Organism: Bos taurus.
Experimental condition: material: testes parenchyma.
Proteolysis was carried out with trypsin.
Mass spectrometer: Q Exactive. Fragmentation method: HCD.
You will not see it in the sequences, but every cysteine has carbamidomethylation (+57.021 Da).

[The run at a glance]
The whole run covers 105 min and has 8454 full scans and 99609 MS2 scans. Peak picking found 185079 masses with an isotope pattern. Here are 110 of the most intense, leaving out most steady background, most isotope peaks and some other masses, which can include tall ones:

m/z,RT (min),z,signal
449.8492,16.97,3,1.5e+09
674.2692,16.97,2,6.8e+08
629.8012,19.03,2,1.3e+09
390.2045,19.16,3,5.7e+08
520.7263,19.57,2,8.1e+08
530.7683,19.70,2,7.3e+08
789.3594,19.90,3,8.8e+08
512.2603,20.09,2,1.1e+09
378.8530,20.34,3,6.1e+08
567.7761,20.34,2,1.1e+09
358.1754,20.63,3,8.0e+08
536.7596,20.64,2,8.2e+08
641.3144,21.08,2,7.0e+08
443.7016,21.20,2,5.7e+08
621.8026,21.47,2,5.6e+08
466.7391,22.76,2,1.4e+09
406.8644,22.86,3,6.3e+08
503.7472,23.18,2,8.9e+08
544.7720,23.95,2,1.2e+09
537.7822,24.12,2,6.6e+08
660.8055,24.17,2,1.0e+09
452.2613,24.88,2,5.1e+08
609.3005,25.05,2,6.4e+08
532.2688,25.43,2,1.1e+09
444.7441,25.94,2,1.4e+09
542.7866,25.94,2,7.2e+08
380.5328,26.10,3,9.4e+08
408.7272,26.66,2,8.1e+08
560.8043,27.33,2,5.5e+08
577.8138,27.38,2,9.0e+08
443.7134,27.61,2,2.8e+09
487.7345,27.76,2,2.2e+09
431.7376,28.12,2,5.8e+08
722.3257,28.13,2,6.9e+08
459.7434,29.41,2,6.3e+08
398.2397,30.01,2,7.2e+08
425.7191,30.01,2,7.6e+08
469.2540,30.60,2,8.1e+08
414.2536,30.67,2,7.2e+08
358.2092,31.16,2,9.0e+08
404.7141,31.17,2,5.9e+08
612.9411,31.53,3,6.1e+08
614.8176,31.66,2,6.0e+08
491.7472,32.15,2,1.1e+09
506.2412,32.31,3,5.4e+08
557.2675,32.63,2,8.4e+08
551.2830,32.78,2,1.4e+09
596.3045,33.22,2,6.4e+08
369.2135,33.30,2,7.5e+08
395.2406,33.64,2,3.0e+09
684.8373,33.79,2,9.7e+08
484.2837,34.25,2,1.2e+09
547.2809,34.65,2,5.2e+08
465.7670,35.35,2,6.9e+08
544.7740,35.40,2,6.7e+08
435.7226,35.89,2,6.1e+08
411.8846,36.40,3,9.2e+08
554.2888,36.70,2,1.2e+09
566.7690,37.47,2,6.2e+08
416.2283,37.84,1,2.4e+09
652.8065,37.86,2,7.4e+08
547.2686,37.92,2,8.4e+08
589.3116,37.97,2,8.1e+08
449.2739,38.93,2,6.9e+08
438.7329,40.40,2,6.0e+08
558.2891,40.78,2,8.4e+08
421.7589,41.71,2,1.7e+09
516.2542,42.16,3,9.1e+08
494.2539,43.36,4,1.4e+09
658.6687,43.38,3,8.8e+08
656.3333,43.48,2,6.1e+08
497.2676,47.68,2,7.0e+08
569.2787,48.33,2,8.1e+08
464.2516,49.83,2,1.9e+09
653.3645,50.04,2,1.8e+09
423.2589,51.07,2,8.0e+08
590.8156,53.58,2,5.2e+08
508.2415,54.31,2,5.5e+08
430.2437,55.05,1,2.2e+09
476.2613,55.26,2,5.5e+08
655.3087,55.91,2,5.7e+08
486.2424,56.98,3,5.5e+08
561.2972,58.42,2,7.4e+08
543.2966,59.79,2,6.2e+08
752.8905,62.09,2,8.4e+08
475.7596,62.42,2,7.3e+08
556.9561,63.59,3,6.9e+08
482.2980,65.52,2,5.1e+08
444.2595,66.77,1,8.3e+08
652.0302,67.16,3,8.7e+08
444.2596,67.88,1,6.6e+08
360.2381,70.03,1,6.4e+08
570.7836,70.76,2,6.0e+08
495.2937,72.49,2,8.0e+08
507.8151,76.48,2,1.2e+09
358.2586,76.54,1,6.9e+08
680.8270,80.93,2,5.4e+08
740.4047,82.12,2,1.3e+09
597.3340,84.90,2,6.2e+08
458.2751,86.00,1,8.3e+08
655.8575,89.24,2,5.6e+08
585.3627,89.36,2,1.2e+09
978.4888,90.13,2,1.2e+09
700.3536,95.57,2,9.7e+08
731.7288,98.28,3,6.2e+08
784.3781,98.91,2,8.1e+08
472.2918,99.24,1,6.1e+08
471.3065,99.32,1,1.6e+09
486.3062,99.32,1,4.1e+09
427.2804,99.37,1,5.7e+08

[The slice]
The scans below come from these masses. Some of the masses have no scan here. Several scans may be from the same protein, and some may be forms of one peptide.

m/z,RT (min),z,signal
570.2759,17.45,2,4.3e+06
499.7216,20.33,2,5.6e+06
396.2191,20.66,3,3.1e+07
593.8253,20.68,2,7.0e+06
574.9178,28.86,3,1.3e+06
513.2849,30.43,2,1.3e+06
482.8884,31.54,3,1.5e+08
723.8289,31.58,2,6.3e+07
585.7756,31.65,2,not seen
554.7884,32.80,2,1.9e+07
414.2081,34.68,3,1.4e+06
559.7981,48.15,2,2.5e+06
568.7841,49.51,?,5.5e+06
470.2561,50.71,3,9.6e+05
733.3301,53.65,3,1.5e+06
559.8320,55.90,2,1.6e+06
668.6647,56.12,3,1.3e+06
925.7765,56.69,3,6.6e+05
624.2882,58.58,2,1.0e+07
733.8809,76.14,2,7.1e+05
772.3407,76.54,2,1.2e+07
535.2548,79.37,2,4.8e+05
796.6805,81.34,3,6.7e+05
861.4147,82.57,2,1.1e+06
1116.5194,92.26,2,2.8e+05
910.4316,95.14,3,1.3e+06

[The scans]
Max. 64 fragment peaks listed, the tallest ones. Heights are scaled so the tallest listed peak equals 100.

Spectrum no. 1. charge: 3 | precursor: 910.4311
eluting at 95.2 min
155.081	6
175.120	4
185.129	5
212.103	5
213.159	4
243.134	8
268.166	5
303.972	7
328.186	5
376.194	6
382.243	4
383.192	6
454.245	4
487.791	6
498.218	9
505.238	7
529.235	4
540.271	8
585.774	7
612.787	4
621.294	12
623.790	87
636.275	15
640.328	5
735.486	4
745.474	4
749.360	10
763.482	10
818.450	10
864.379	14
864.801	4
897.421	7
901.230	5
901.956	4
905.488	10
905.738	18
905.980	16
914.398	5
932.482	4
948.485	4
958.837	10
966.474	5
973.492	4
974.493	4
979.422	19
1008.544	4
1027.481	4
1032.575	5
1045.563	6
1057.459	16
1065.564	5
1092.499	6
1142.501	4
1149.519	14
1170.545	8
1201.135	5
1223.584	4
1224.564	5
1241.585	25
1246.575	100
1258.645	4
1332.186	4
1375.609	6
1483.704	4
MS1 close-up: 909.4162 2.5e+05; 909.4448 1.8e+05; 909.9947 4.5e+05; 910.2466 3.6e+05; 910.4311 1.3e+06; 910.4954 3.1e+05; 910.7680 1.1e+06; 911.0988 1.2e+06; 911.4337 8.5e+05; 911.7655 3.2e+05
Proposed sequence: VLDPNTQECLALEPGLDDIMENSR (confident)
From: Angiotensin-converting enzyme 2 (ACE2, Q58DD0)
Ion assignments:
155.081  int. PG
175.120  y(1)
185.129  int. LA
212.103  int. PN
213.159  b(2)
243.134  int. LE
268.166  int. PGL
328.186  b(3)
376.194  y(3)
383.192  int. PGLD
498.218  int. PGLDD
505.238  y(4)
623.790  y(11)²⁺
636.275  y(5)
640.328  b(6)
749.360  y(6)
864.379  y(7)
897.421  b(8)
979.422  y(8)
1057.459  b(9)
1092.499  y(9)
1149.519  y(10)
1170.545  b(10)
1223.584  b(11)-H2O
1224.564  b(11)-NH3
1241.585  b(11)
1246.575  y(11)
1375.609  y(12)
1483.704  b(13)

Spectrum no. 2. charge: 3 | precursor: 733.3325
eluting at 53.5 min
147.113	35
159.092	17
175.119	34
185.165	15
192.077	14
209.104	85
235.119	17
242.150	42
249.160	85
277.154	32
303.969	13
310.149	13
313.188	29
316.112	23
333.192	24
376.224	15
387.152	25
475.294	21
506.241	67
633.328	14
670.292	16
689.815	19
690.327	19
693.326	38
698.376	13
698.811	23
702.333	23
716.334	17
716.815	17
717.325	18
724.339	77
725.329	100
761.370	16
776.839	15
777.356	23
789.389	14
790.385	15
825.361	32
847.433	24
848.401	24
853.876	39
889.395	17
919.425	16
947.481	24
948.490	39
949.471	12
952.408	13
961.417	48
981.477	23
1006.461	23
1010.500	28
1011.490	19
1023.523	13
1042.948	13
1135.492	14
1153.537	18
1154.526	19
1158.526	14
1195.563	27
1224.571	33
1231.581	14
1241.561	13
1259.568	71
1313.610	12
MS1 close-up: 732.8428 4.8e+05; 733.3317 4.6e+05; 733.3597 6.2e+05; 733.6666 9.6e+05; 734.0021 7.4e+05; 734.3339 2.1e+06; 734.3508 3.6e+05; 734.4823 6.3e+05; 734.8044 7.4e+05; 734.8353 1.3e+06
Proposed sequence: HVVSCSSQDSTYCAENLLK (probable)
From: DNA repair protein XRCC1 (XRCC1, A0AAA9RVI0)
Ion assignments:
147.113  y(1)
670.292  b(6)
847.433  y(7)
1010.500  y(8)
1313.610  y(11)
Likely also present: LQAFSAAIENCNK (2+, m/z 733.36): b(2) 242.150, b(3) 313.188, y(6) 777.356, y(8) 919.425, y(9) 1006.461, y(10) 1153.537, y(11) 1224.571

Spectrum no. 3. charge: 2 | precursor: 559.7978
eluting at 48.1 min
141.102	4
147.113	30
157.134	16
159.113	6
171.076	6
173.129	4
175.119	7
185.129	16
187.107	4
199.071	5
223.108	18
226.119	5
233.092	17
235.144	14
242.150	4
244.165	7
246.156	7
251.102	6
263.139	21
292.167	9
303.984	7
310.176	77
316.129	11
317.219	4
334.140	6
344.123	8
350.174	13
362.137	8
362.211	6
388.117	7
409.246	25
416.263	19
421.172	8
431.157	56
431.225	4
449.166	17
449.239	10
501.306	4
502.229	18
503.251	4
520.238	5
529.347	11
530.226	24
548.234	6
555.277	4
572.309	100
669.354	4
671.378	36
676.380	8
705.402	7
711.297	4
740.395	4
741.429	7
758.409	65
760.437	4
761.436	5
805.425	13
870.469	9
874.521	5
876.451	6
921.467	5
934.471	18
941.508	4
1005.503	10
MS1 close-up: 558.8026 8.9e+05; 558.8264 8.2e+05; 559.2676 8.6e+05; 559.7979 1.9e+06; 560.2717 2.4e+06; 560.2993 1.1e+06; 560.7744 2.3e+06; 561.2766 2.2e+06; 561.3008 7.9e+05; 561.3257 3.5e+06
Proposed sequence: LAEEM[+15.9949]LGLAR (probable)
From: Vesicle transport protein USE1 (USE1, F6QDZ3)
Ion assignments:
157.134  a(2)
175.119  y(1)
185.129  b(2)
246.156  y(2)
416.263  y(4)
503.251  y(9)²⁺
529.347  y(5)
676.380  y(6)
741.429  y(7)-CH4SO
805.425  y(7)
870.469  y(8)-CH4SO
934.471  y(8)
941.508  y(9)-CH4SO
1005.503  y(9)

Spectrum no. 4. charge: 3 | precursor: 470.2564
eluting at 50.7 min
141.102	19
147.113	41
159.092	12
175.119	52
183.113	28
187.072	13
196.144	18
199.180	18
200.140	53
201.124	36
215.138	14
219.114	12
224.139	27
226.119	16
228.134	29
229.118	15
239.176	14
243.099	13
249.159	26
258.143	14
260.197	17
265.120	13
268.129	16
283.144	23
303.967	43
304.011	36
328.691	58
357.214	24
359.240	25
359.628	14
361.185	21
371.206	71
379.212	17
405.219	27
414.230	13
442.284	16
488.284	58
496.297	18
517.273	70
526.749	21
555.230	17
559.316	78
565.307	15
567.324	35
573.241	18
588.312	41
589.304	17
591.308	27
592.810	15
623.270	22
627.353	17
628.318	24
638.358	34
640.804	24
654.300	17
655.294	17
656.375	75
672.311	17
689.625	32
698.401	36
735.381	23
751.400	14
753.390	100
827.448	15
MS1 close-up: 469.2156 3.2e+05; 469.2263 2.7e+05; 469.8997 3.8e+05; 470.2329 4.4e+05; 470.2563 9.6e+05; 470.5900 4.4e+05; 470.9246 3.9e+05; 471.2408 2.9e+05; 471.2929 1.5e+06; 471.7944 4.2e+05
Proposed sequence: RPELAADPAEALR (confident)
From: Protein phosphatase 1F (PPM1F, E1BF95)
Ion assignments:
175.119  y(1)
328.691  y(6)²⁺
359.240  y(3)
488.284  y(4)
496.297  b(4)
559.316  y(5)
567.324  b(5)
638.358  b(6)
656.375  y(6)
735.381  b(7)-H2O
753.390  b(7)

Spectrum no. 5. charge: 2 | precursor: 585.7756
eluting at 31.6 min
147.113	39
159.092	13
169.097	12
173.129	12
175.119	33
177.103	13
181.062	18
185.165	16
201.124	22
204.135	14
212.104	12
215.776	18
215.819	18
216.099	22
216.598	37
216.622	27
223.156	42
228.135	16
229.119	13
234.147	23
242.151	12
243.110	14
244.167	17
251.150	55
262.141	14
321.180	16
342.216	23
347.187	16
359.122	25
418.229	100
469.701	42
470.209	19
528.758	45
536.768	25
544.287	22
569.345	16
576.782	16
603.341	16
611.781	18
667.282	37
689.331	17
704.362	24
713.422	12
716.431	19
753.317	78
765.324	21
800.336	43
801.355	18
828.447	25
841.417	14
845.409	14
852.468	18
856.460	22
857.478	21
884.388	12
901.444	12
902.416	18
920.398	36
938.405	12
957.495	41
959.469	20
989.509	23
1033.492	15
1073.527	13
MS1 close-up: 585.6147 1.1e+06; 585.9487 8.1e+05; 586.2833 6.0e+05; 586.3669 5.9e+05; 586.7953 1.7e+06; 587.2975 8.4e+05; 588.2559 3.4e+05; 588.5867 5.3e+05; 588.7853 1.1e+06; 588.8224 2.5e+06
Proposed sequence: HLNESGDPSSK (confident)
From: SET nuclear proto-oncogene (SET, A0AAA9S916)
Ion assignments:
147.113  y(1)
223.156  a(2)
234.147  y(2)
251.150  b(2)
321.180  y(3)
347.187  b(3)-H2O
418.229  y(4)
753.317  b(7)
920.398  y(9)
1033.492  y(10)

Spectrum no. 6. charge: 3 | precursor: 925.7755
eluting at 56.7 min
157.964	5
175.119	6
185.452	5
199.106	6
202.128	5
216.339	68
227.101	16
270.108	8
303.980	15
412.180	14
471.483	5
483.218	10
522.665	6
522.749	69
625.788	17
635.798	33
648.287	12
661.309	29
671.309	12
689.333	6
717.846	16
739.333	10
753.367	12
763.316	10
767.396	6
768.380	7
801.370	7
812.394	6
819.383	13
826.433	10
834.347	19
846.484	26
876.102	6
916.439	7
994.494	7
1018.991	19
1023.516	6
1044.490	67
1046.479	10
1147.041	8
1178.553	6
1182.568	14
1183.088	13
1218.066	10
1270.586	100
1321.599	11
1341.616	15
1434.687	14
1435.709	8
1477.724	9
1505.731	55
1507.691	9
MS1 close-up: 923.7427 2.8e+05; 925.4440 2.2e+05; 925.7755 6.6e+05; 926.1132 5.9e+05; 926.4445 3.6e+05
Proposed sequence: DGPAAAQQPEREALAPEPLADACGGGAR (probable)
From: Endoplasmic reticulum metallopeptidase 1 (ERMP1, F1MI95)
Ion assignments:
175.119  y(1)
199.106  int. PE-CO
227.101  int. PE
270.108  b(3)
412.180  b(5)
483.218  b(6)
522.749  y(11)²⁺
625.788  b(12)²⁺
635.798  y(13)²⁺
648.287  y(7)
661.309  b(13)²⁺
671.309  y(14)²⁺
717.846  b(14)²⁺
739.333  b(8)
753.367  b(15)²⁺
763.316  y(8)
819.383  y(17)-NH3²⁺
834.347  y(9)
1018.991  y(20)²⁺
1044.490  y(11)
1147.041  y(22)²⁺
1182.568  y(23)²⁺
1270.586  y(13)
1321.599  b(13)
1341.616  y(14)
1434.687  b(14)
1477.724  a(15)
1505.731  b(15)

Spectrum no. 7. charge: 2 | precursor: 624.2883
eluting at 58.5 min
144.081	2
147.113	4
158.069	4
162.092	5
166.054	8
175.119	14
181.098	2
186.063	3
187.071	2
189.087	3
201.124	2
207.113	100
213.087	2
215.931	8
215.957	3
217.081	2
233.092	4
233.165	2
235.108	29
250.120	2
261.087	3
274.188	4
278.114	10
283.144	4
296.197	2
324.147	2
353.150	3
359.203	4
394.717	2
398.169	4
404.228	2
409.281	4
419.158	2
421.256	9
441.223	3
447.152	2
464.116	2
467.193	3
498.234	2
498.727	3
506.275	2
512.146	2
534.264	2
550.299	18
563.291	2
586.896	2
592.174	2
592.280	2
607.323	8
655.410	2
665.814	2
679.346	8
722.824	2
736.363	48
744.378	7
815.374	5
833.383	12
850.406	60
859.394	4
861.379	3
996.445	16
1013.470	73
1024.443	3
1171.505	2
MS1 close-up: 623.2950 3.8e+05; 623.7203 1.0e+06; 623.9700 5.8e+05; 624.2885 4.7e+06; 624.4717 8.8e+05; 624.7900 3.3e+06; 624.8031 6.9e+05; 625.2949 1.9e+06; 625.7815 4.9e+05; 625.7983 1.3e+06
Proposed sequence: SFYNGEEFVR (confident)
From: DR beta-chain antigen binding domain (Bota-DRB17, Q30331)
Ion assignments:
175.119  y(1)
187.071  int. GE
207.113  a(2)
235.108  b(2)
250.120  int. YN-CO
274.188  y(2)
278.114  int. YN
398.169  b(3)
404.228  y(3)-NH3
421.256  y(3)
498.234  y(8)-H2O²⁺
498.727  y(8)-NH3²⁺
550.299  y(4)
679.346  y(5)
736.363  y(6)
833.383  y(7)-NH3
850.406  y(7)
996.445  y(8)-NH3
1013.470  y(8)

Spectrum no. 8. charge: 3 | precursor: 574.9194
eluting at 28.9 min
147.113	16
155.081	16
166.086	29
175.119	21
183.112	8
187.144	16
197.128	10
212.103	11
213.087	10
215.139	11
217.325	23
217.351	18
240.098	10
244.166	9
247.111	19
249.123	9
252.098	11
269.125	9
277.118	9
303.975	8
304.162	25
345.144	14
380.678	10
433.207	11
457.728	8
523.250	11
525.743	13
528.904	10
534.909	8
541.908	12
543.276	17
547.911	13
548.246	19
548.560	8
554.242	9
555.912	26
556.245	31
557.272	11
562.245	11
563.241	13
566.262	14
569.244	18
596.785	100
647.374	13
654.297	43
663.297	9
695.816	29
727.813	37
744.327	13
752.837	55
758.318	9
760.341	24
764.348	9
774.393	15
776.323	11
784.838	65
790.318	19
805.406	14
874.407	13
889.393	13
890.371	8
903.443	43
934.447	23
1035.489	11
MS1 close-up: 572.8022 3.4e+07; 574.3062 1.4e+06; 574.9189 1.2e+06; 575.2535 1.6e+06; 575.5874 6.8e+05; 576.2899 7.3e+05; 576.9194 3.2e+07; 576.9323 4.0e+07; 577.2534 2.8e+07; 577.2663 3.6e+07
Proposed sequence: GPNM[+15.9949]DFREPTEEER (confident)
From: Eukaryotic translation initiation factor 4H (EIF4H, Q1JPH6)
Ion assignments:
155.081  b(2)
175.119  y(1)
252.098  b(3)-NH3
269.125  b(3)
304.162  y(2)
380.678  y(6)²⁺
433.207  y(3)
523.250  y(8)²⁺
548.246  int. DFRE
555.912  y(13)³⁺
556.245  y(13)³⁺ M+1
562.245  y(4)
569.244  precursor-NH3³⁺
596.785  y(9)²⁺
654.297  y(10)²⁺
663.297  y(5)
695.816  y(11)-CH4SO²⁺
727.813  y(11)²⁺
752.837  y(12)-CH4SO²⁺
760.341  y(6)
776.323  y(12)-NH3²⁺
784.838  y(12)²⁺
889.393  y(7)

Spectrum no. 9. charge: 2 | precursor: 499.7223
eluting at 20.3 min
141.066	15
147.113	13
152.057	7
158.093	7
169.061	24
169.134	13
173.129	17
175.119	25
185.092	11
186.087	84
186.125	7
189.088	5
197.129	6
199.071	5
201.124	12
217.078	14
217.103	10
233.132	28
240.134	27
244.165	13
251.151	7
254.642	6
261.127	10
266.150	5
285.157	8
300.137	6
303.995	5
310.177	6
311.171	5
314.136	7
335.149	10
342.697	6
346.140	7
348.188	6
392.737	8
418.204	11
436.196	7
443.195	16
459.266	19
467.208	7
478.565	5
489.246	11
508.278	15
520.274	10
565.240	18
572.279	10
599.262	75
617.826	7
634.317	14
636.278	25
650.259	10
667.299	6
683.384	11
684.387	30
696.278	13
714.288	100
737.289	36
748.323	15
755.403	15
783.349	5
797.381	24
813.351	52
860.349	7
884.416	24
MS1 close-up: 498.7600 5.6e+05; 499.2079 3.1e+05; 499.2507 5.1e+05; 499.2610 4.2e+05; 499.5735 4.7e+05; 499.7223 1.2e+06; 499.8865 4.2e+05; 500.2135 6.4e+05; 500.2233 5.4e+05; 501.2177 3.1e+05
Proposed sequence: ANVDTYCR (confident)
From: DR beta-chain antigen binding domain (Bota-DRB17, Q30331)
Ion assignments:
158.093  a(2)
169.061  b(2)-NH3
175.119  y(1)
186.087  b(2)
285.157  b(3)
300.137  y(4)²⁺
335.149  y(2)
599.262  y(4)
696.278  y(5)-H2O
714.288  y(5)
813.351  y(6)
Likely also present: LSYNTASNK (2+, m/z 499.25): y(1) 147.113, b(2) 201.124, y(3) 348.188, y(5) 520.274, y(6) 634.317, y(7) 797.381, y(8) 884.416

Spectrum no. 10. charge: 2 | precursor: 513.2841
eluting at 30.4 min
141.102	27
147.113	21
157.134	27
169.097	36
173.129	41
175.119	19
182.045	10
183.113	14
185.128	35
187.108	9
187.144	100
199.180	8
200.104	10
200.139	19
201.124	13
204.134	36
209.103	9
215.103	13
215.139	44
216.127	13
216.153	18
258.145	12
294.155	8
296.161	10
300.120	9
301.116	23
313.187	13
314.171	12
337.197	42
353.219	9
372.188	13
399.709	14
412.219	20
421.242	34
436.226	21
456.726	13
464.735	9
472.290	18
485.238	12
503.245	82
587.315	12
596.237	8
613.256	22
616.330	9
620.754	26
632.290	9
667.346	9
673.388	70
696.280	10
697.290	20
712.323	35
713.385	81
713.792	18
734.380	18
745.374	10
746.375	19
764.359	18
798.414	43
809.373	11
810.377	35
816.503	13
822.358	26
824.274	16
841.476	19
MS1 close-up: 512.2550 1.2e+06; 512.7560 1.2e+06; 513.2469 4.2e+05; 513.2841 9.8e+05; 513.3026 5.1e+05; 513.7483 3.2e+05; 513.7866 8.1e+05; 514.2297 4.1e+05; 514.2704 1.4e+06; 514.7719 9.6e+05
Proposed sequence: LAQPLPSDGK (confident)
From: Peroxisomal N(1)-acetyl-spermine/spermidine oxidase (PAOX, Q865R1)
Ion assignments:
147.113  y(1)
157.134  a(2)
185.128  b(2)
187.108  y(2)-NH3
204.134  y(2)
296.161  b(3)-NH3
300.120  int. PSD
313.187  b(3)
412.219  y(8)-H2O²⁺
485.238  y(5)-H2O
503.245  y(5)
616.330  y(6)
713.385  y(7)
Likely also present: VGHFDPVTR (2+, m/z 514.27): y(1) 175.119, b(3) 294.155, y(4) 472.290, y(5) 587.315, y(6) 734.380

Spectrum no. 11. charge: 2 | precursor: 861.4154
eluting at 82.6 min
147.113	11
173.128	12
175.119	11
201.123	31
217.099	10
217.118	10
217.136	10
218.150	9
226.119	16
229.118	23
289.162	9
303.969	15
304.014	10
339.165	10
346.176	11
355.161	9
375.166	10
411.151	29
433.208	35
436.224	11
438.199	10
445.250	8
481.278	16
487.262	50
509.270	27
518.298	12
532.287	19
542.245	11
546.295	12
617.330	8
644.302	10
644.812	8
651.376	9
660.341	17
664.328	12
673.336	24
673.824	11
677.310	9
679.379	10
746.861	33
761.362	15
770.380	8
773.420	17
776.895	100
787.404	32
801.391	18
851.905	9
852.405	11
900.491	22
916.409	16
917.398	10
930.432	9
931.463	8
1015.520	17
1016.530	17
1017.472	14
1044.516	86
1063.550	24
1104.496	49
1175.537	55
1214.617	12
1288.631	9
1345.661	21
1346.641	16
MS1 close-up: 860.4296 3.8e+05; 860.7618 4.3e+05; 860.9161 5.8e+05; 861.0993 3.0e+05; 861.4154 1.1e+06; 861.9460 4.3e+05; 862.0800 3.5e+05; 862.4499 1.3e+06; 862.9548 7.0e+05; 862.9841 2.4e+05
Proposed sequence: DLFGLASSEHDLSMAK picked at isotope +1 (probable)
From: DCC-interacting protein 13-beta (APPL2, Q1RMW4)
Ion assignments:
147.113  y(1)
201.123  a(2)
218.150  y(2)
229.118  b(2)
433.208  b(4)
436.224  y(4)
518.298  a(5)
532.287  y(5)-NH3
546.295  b(5)
617.330  b(6)
644.812  y(12)²⁺
664.328  y(6)
673.336  y(13)²⁺
746.861  y(14)²⁺
801.391  y(7)
851.905  precursor-H2O²⁺
852.405  precursor-NH3²⁺
930.432  y(8)
1017.472  y(9)
1104.496  y(10)
1175.537  y(11)
1288.631  y(12)
1345.661  y(13)

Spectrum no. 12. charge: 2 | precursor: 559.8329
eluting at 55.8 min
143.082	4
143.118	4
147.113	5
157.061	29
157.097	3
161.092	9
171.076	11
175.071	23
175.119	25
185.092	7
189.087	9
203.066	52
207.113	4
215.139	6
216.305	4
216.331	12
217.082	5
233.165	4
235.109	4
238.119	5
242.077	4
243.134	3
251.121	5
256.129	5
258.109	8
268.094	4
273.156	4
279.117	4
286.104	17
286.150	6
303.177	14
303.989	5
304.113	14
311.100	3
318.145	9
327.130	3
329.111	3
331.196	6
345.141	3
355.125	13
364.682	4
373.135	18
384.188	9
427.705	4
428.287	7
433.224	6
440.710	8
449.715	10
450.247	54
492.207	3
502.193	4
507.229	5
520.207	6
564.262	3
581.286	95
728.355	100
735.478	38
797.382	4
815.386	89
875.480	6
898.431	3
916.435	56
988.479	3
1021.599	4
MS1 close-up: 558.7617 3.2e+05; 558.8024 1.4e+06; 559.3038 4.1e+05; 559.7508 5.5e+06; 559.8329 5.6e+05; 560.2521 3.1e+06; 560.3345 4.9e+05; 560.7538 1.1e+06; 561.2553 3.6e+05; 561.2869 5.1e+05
Proposed sequence: PSAQPPLPALK (possible)
From: DNA repair protein XRCC1 (XRCC1, A0AAA9RVI0), if the peptide is right
Ion assignments:
147.113  y(1)
157.097  a(2)
185.092  b(2)
238.119  b(3)-H2O
256.129  b(3)
384.188  b(4)
428.287  y(4)
735.478  y(7)
1021.599  y(10)

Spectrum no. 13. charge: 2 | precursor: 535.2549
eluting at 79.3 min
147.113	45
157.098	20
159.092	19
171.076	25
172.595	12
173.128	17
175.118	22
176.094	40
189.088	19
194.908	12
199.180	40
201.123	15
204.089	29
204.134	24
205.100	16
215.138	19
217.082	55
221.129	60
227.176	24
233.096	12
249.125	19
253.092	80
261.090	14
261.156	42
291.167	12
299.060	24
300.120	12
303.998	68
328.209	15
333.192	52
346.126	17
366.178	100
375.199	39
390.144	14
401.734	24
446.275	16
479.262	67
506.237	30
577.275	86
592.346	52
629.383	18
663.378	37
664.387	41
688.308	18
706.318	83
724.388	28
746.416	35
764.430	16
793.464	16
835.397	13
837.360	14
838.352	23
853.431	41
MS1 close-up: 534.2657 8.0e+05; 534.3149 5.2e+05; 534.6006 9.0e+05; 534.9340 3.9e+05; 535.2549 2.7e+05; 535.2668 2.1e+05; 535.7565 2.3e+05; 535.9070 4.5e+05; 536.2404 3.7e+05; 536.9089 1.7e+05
Proposed sequence: TDEMFLWK (confident)
From: Protein phosphatase 1F (PPM1F, E1BF95)
Ion assignments:
147.113  y(1)
159.092  imm. W
189.088  a(2)
217.082  b(2)
333.192  y(2)
346.126  b(3)
446.275  y(3)
724.388  y(5)
853.431  y(6)
Likely also present: DHLLLATMEAMNGGK (3+, m/z 534.27): y(2) 204.134, b(2) 253.092, y(3) 261.156, b(3) 366.178, y(4) 375.199, b(4) 479.262, y(5) 506.237, y(6) 577.275, b(5) 592.346, b(6) 663.378, y(7) 706.318, b(7) 764.430, y(8) 837.360

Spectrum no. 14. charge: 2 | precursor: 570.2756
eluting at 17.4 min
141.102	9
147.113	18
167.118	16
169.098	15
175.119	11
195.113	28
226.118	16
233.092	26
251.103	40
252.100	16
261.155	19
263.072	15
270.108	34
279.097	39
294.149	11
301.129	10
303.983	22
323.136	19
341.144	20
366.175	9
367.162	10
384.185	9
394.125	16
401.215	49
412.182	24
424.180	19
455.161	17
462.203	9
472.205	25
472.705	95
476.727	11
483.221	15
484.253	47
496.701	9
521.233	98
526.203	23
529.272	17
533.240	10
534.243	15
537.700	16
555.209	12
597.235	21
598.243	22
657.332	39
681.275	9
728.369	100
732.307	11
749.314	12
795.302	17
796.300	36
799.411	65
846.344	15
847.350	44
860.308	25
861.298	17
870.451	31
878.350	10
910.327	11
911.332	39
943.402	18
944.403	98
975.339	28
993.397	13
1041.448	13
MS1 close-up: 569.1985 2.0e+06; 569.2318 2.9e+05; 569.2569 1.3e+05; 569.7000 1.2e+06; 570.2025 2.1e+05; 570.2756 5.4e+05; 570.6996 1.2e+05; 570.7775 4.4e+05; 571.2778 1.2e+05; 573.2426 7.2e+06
Relative to scan 6, the neutral mass is about 1635.77 Da lighter. The peaks in common include that scan's b(3), b(5), b(6) and y(1).
Proposed sequence: DGPAAAQQPER (confident)
From: Endoplasmic reticulum metallopeptidase 1 (ERMP1, F1MI95)
Ion assignments:
175.119  y(1)
226.118  int. GPA
252.100  b(3)-H2O
270.108  b(3)
323.136  b(4)-H2O
341.144  b(4)
384.185  y(3)-NH3
401.215  y(3)
412.182  b(5)
483.221  b(6)
484.253  y(9)²⁺
529.272  y(4)
657.332  y(5)
728.369  y(6)
799.411  y(7)
870.451  y(8)

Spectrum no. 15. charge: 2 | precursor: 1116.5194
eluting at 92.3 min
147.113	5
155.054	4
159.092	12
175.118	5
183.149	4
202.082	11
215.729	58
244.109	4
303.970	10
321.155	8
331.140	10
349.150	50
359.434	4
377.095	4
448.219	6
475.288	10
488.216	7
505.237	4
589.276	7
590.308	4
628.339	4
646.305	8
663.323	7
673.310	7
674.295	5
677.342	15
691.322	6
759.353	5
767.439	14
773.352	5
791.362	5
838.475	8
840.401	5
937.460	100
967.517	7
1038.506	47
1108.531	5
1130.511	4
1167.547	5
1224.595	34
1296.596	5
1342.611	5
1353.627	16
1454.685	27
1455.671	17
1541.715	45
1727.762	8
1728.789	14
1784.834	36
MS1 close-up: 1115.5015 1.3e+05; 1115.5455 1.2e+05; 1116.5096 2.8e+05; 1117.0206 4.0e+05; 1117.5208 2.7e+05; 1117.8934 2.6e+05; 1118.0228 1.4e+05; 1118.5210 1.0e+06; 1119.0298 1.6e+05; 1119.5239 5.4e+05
Proposed sequence: NSFVGWSTEWTPYSDQSIK (confident)
From: Angiotensin-converting enzyme 2 (ACE2, Q58DD0)
Ion assignments:
147.113  y(1)
159.092  imm. W
202.082  b(2)
244.109  int. GW
321.155  a(3)
331.140  b(3)-H2O
349.150  b(3)
448.219  b(4)
475.288  y(4)
488.216  b(5)-NH3
505.237  b(5)
590.308  y(5)
663.323  a(6)
673.310  b(6)-H2O
674.295  b(6)-NH3
677.342  y(6)
691.322  b(6)
840.401  y(7)
937.460  y(8)
1038.506  y(9)
1224.595  y(10)
1353.627  y(11)
1454.685  y(12)
1541.715  y(13)
1727.762  y(14)
1784.834  y(15)

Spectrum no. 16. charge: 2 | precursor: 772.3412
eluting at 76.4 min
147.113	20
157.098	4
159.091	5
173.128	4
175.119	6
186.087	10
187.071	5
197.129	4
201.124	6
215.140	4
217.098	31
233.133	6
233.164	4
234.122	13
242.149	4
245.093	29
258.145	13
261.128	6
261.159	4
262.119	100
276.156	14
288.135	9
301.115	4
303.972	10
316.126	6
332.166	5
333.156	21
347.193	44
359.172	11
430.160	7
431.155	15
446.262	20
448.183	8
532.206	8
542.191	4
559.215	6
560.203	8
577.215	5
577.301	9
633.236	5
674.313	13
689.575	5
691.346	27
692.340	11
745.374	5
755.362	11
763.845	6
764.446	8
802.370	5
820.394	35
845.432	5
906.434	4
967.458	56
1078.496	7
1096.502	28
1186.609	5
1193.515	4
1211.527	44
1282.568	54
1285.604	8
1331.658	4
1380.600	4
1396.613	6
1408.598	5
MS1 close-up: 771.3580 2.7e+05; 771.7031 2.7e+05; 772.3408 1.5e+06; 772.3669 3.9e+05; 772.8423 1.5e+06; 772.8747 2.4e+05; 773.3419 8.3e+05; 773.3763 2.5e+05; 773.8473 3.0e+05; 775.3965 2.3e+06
Proposed sequence: FNADEFENMVAEK (confident)
From: Large ribosomal subunit protein uL16 (RPL10, Q9XSI3)
Ion assignments:
147.113  y(1)
186.087  int. NA
187.071  int. AD
234.122  a(2)
245.093  b(2)-NH3
258.145  y(2)-H2O
262.119  b(2)
276.156  y(2)
301.115  int. NAD
316.126  b(3)-NH3
333.156  b(3)
347.193  y(3)
430.160  int. NADE
431.155  b(4)-NH3
446.262  y(4)
448.183  b(4)
559.215  b(5)-H2O
560.203  b(5)-NH3
577.301  y(5)
674.313  y(6)-NH3
691.346  y(6)
802.370  y(7)-H2O
820.394  y(7)
967.458  y(8)
1078.496  y(9)-H2O
1096.502  y(9)
1193.515  y(10)-H2O
1211.527  y(10)
1282.568  y(11)
1396.613  y(12)

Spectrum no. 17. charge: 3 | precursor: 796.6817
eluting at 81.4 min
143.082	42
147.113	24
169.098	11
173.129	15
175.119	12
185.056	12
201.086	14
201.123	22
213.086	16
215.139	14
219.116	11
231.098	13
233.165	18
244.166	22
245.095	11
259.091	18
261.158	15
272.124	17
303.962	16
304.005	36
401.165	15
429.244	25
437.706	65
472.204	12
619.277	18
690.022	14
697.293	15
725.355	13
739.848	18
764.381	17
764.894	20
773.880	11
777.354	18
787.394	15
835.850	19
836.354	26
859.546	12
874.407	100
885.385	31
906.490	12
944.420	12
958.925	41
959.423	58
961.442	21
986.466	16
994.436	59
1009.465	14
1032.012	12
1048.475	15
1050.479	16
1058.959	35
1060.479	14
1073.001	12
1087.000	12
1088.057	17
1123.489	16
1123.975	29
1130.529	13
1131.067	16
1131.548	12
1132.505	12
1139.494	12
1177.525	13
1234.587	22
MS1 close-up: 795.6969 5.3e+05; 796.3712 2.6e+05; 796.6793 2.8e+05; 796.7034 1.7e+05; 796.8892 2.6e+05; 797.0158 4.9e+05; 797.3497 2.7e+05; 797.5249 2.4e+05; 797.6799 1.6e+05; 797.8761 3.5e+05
Proposed sequence: AAEEAFVNDIEESSPGTEWER, carrying a sodium ion in place of a proton (+21.982 Da) at an undetermined site (probable)
From: Clathrin light chain A (CLTA, P04973)
Ion assignments:
143.082  b(2)
175.119  y(1)
201.086  int. AE
213.086  int. TE-H2O
231.098  int. TE
259.091  int. EE
272.124  b(3)
401.165  b(4)
437.706  y(7)²⁺
472.204  b(5)
619.277  b(6)
777.354  y(6)
835.850  y(14)²⁺
836.354  y(14)²⁺ M+1
874.407  y(7)
885.385  y(15)²⁺
944.420  y(8)-NH3
958.925  y(16)²⁺
959.423  y(16)²⁺ M+1
961.442  y(8)
994.436  y(17)²⁺
1048.475  y(9)
1058.959  y(18)²⁺
1123.489  y(19)²⁺
1177.525  y(10)

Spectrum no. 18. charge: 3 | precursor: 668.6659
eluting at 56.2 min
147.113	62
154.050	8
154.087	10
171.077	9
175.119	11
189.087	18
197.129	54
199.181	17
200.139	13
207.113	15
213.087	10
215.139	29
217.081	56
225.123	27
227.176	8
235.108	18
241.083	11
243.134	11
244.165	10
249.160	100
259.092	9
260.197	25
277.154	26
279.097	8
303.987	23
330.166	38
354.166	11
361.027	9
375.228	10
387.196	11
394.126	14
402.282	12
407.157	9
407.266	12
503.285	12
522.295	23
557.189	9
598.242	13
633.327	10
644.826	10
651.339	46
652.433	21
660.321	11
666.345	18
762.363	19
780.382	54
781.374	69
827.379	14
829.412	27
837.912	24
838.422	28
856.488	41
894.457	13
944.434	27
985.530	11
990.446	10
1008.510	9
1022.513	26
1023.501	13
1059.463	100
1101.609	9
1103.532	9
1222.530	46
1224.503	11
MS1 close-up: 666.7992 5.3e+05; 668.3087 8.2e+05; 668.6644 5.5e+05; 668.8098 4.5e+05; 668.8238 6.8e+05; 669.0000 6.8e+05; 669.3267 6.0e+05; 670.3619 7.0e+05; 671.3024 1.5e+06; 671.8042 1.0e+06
Proposed sequence: SELLGTDSSEEPELDVRK (probable)
From: Vesicle transport protein USE1 (USE1, F6QDZ3)
Ion assignments:
147.113  y(1)
189.087  a(2)
217.081  b(2)
330.166  b(3)
402.282  y(3)
644.826  y(11)²⁺
781.374  y(14)²⁺
837.912  y(15)²⁺
856.488  y(7)
894.457  y(16)²⁺
985.530  y(8)
Likely also present: IYDDYYQDLK (2+, m/z 668.31): y(2) 260.197, b(2) 277.154, y(4) 503.285, y(5) 666.345, y(6) 829.412, y(7) 944.434, y(8) 1059.463, y(9) 1222.530

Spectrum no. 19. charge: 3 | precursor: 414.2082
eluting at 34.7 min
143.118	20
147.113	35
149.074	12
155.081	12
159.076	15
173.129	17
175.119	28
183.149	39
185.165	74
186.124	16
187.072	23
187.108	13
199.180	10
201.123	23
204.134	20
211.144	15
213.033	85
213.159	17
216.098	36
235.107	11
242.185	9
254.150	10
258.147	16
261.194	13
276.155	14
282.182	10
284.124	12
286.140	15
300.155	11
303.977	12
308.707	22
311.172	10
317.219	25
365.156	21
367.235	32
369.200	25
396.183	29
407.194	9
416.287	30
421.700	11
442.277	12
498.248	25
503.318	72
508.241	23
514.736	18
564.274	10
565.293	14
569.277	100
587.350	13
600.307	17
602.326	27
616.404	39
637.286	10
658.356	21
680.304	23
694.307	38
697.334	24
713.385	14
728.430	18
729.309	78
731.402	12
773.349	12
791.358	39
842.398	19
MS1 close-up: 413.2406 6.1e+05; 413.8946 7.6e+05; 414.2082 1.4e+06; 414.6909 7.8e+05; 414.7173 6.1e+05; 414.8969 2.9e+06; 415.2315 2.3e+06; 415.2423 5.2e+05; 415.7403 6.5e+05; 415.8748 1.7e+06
Proposed sequence: LVDALCAEGHR (confident)
From: dTMP kinase (DTYMK, F1MJB1)
Ion assignments:
175.119  y(1)
185.165  a(2)
213.159  b(2)
286.140  int. VDA
300.155  int. DAL
365.156  y(6)²⁺
369.200  y(3)
421.700  y(7)²⁺
498.248  y(4)
514.736  y(9)²⁺
564.274  y(10)²⁺
569.277  y(5)
729.309  y(6)
842.398  y(7)

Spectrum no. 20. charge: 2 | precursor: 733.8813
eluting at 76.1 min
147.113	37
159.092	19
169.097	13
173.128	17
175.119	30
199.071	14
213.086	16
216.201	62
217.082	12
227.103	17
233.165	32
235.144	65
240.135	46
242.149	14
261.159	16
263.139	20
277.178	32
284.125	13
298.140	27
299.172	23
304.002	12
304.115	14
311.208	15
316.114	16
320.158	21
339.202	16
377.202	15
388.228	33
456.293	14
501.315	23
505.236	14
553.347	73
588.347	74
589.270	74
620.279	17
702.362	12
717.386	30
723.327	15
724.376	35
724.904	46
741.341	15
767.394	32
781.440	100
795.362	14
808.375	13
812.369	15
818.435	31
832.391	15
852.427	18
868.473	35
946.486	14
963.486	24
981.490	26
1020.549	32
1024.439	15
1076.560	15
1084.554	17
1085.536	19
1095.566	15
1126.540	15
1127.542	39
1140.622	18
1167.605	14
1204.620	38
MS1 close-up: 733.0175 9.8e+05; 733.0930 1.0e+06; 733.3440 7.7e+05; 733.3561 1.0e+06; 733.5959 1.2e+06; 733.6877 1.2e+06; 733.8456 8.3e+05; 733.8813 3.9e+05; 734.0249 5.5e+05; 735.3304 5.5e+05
Proposed sequence: YVGALEDM[+15.9949]LQALK (probable)
From: Vesicle transport protein USE1 (USE1, F6QDZ3)
Ion assignments:
147.113  y(1)
235.144  a(2)
263.139  b(2)
320.158  b(3)
963.486  y(8)
1076.560  y(9)
1140.622  y(11)-CH4SO
1204.620  y(11)
Likely also present: ENSPEALAETASESPMPPLAR (3+, m/z 733.02): y(1) 175.119, y(4) 456.293, y(5) 553.347, b(7) 741.341, y(7) 781.440, y(8) 868.473

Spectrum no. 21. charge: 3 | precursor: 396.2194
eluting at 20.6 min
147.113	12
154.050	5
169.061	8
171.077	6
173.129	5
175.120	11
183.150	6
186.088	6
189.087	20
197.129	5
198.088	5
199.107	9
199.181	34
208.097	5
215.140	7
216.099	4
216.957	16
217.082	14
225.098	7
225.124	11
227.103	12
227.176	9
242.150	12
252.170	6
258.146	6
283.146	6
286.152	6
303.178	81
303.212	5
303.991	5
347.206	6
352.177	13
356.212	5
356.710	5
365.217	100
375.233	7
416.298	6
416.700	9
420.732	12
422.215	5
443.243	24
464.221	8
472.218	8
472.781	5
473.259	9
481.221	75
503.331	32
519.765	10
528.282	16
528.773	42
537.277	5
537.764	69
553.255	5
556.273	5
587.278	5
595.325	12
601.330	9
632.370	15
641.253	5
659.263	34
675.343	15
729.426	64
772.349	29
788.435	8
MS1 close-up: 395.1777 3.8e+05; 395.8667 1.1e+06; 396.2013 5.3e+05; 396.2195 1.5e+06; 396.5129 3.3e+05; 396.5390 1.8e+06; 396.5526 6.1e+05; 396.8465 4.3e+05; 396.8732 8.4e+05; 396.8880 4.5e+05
Proposed sequence: LQSEPESIRK (confident)
From: Clathrin light chain A (CLTA, P04973)
Ion assignments:
147.113  y(1)
225.124  b(2)-NH3
242.150  b(2)
252.170  y(4)²⁺
303.212  y(2)
356.212  y(6)-H2O²⁺
365.217  y(6)²⁺
416.298  y(3)
420.732  y(7)-H2O²⁺
473.259  y(8)²⁺
503.331  y(4)
528.282  y(9)-H2O²⁺
528.773  y(9)-NH3²⁺
537.277  y(9)²⁺
632.370  y(5)
729.426  y(6)

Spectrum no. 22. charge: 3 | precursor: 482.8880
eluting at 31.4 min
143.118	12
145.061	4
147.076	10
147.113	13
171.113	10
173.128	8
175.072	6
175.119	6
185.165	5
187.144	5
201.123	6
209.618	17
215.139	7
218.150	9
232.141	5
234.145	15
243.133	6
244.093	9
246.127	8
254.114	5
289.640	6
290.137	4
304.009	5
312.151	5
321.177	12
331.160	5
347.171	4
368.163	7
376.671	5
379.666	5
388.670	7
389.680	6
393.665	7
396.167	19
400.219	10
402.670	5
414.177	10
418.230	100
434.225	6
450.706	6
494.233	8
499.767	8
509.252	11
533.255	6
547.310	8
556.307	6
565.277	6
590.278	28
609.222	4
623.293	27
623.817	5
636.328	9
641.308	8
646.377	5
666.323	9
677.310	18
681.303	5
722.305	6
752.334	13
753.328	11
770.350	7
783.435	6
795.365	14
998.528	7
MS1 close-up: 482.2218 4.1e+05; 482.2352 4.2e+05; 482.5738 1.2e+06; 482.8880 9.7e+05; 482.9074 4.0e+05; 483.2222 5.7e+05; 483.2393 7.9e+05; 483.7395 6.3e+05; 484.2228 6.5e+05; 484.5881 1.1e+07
Compared with scan 5, this peptide measures about 276.11 Da heavier. The peaks in common include that scan's y(1), y(2), y(3) and y(4).
Proposed sequence: EFHLNESGDPSSK (confident)
From: SET nuclear proto-oncogene (SET, A0AAA9S916)
Ion assignments:
145.061  int. SG
147.113  y(1)
209.618  y(4)²⁺
234.145  y(2)
244.093  int. NE
312.151  b(5)-H2O²⁺
321.177  y(3)
376.671  b(6)-H2O²⁺
396.167  b(3)-H2O
400.219  y(4)-H2O
414.177  b(3)
418.230  y(4)
494.233  int. HLNE
509.252  b(4)-H2O
533.255  y(5)
590.278  y(6)
623.293  b(5)-H2O
641.308  b(5)
677.310  y(7)
752.334  b(6)-H2O
753.328  b(6)-NH3
770.350  b(6)
Likely also present: SSCISQHVISEAK (3+, m/z 482.57): b(2) 175.072, y(2) 218.150, y(4) 434.225, y(5) 547.310, y(6) 646.377, y(7) 783.435, y(9) 998.528

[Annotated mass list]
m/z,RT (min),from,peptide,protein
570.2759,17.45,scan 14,DGPAAAQQPER,ERMP1
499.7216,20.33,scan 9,ANVDTYCR,Bota-DRB17
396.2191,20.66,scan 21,LQSEPESIRK,CLTA
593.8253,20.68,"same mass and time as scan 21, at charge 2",LQSEPESIRK,CLTA
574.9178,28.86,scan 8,GPNM[+15.9949]DFREPTEEER,EIF4H
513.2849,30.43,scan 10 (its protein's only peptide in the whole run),LAQPLPSDGK,PAOX (rests on one peptide)
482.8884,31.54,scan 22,EFHLNESGDPSSK,SET
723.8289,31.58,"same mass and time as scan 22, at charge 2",EFHLNESGDPSSK,SET
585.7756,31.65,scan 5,HLNESGDPSSK,SET
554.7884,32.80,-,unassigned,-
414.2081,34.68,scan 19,LVDALCAEGHR,DTYMK
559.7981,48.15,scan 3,LAEEM[+15.9949]LGLAR,USE1
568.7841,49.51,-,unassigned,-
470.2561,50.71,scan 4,RPELAADPAEALR,PPM1F
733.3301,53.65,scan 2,HVVSCSSQDSTYCAENLLK,XRCC1
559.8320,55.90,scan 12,PSAQPPLPALK (uncertain),"XRCC1, if the peptide is right"
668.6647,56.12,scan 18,SELLGTDSSEEPELDVRK,USE1
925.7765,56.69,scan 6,DGPAAAQQPEREALAPEPLADACGGGAR,ERMP1
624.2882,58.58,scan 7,SFYNGEEFVR,Bota-DRB17
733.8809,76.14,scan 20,YVGALEDM[+15.9949]LQALK,USE1
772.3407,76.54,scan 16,FNADEFENMVAEK,RPL10
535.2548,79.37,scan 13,TDEMFLWK,PPM1F
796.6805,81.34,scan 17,"AAEEAFVNDIEESSPGTEWER, carrying a sodium ion in place of a proton (+21.982 Da) at an undetermined site",CLTA
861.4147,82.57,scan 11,DLFGLASSEHDLSMAK picked at isotope +1,APPL2
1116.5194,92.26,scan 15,NSFVGWSTEWTPYSDQSIK,ACE2
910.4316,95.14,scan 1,VLDPNTQECLALEPGLDDIMENSR,ACE2

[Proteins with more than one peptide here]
- Scans 1 and 15: 2 peptides of Angiotensin-converting enzyme 2 (ACE2, Q58DD0). These scans cover residues 132-155 and 600-618 of its 804 residues.
- Scans 3, 18 and 20: 3 peptides of Vesicle transport protein USE1 (USE1, F6QDZ3). These scans cover residues 72-84, 160-177 and 210-219 of its 297 residues.
- Scans 4 and 13: 2 peptides of Protein phosphatase 1F (PPM1F, E1BF95). These scans cover residues 218-230 and 236-243 of its 427 residues.
- Scans 5 and 22: 2 peptides of SET nuclear proto-oncogene (SET, A0AAA9S916). These scans cover residues 194-206 of its 329 residues.
- Scans 6 and 14: 2 peptides of Endoplasmic reticulum metallopeptidase 1 (ERMP1, F1MI95). These scans cover residues 23-50 of its 908 residues.
- Scans 7 and 9: 2 peptides of DR beta-chain antigen binding domain (Bota-DRB17, Q30331). These scans cover residues 21-30 and 64-71 of its 85 residues.
- Scans 17 and 21: 2 peptides of Clathrin light chain A (CLTA, P04973). These scans cover residues 98-107 and 188-208 of its 243 residues.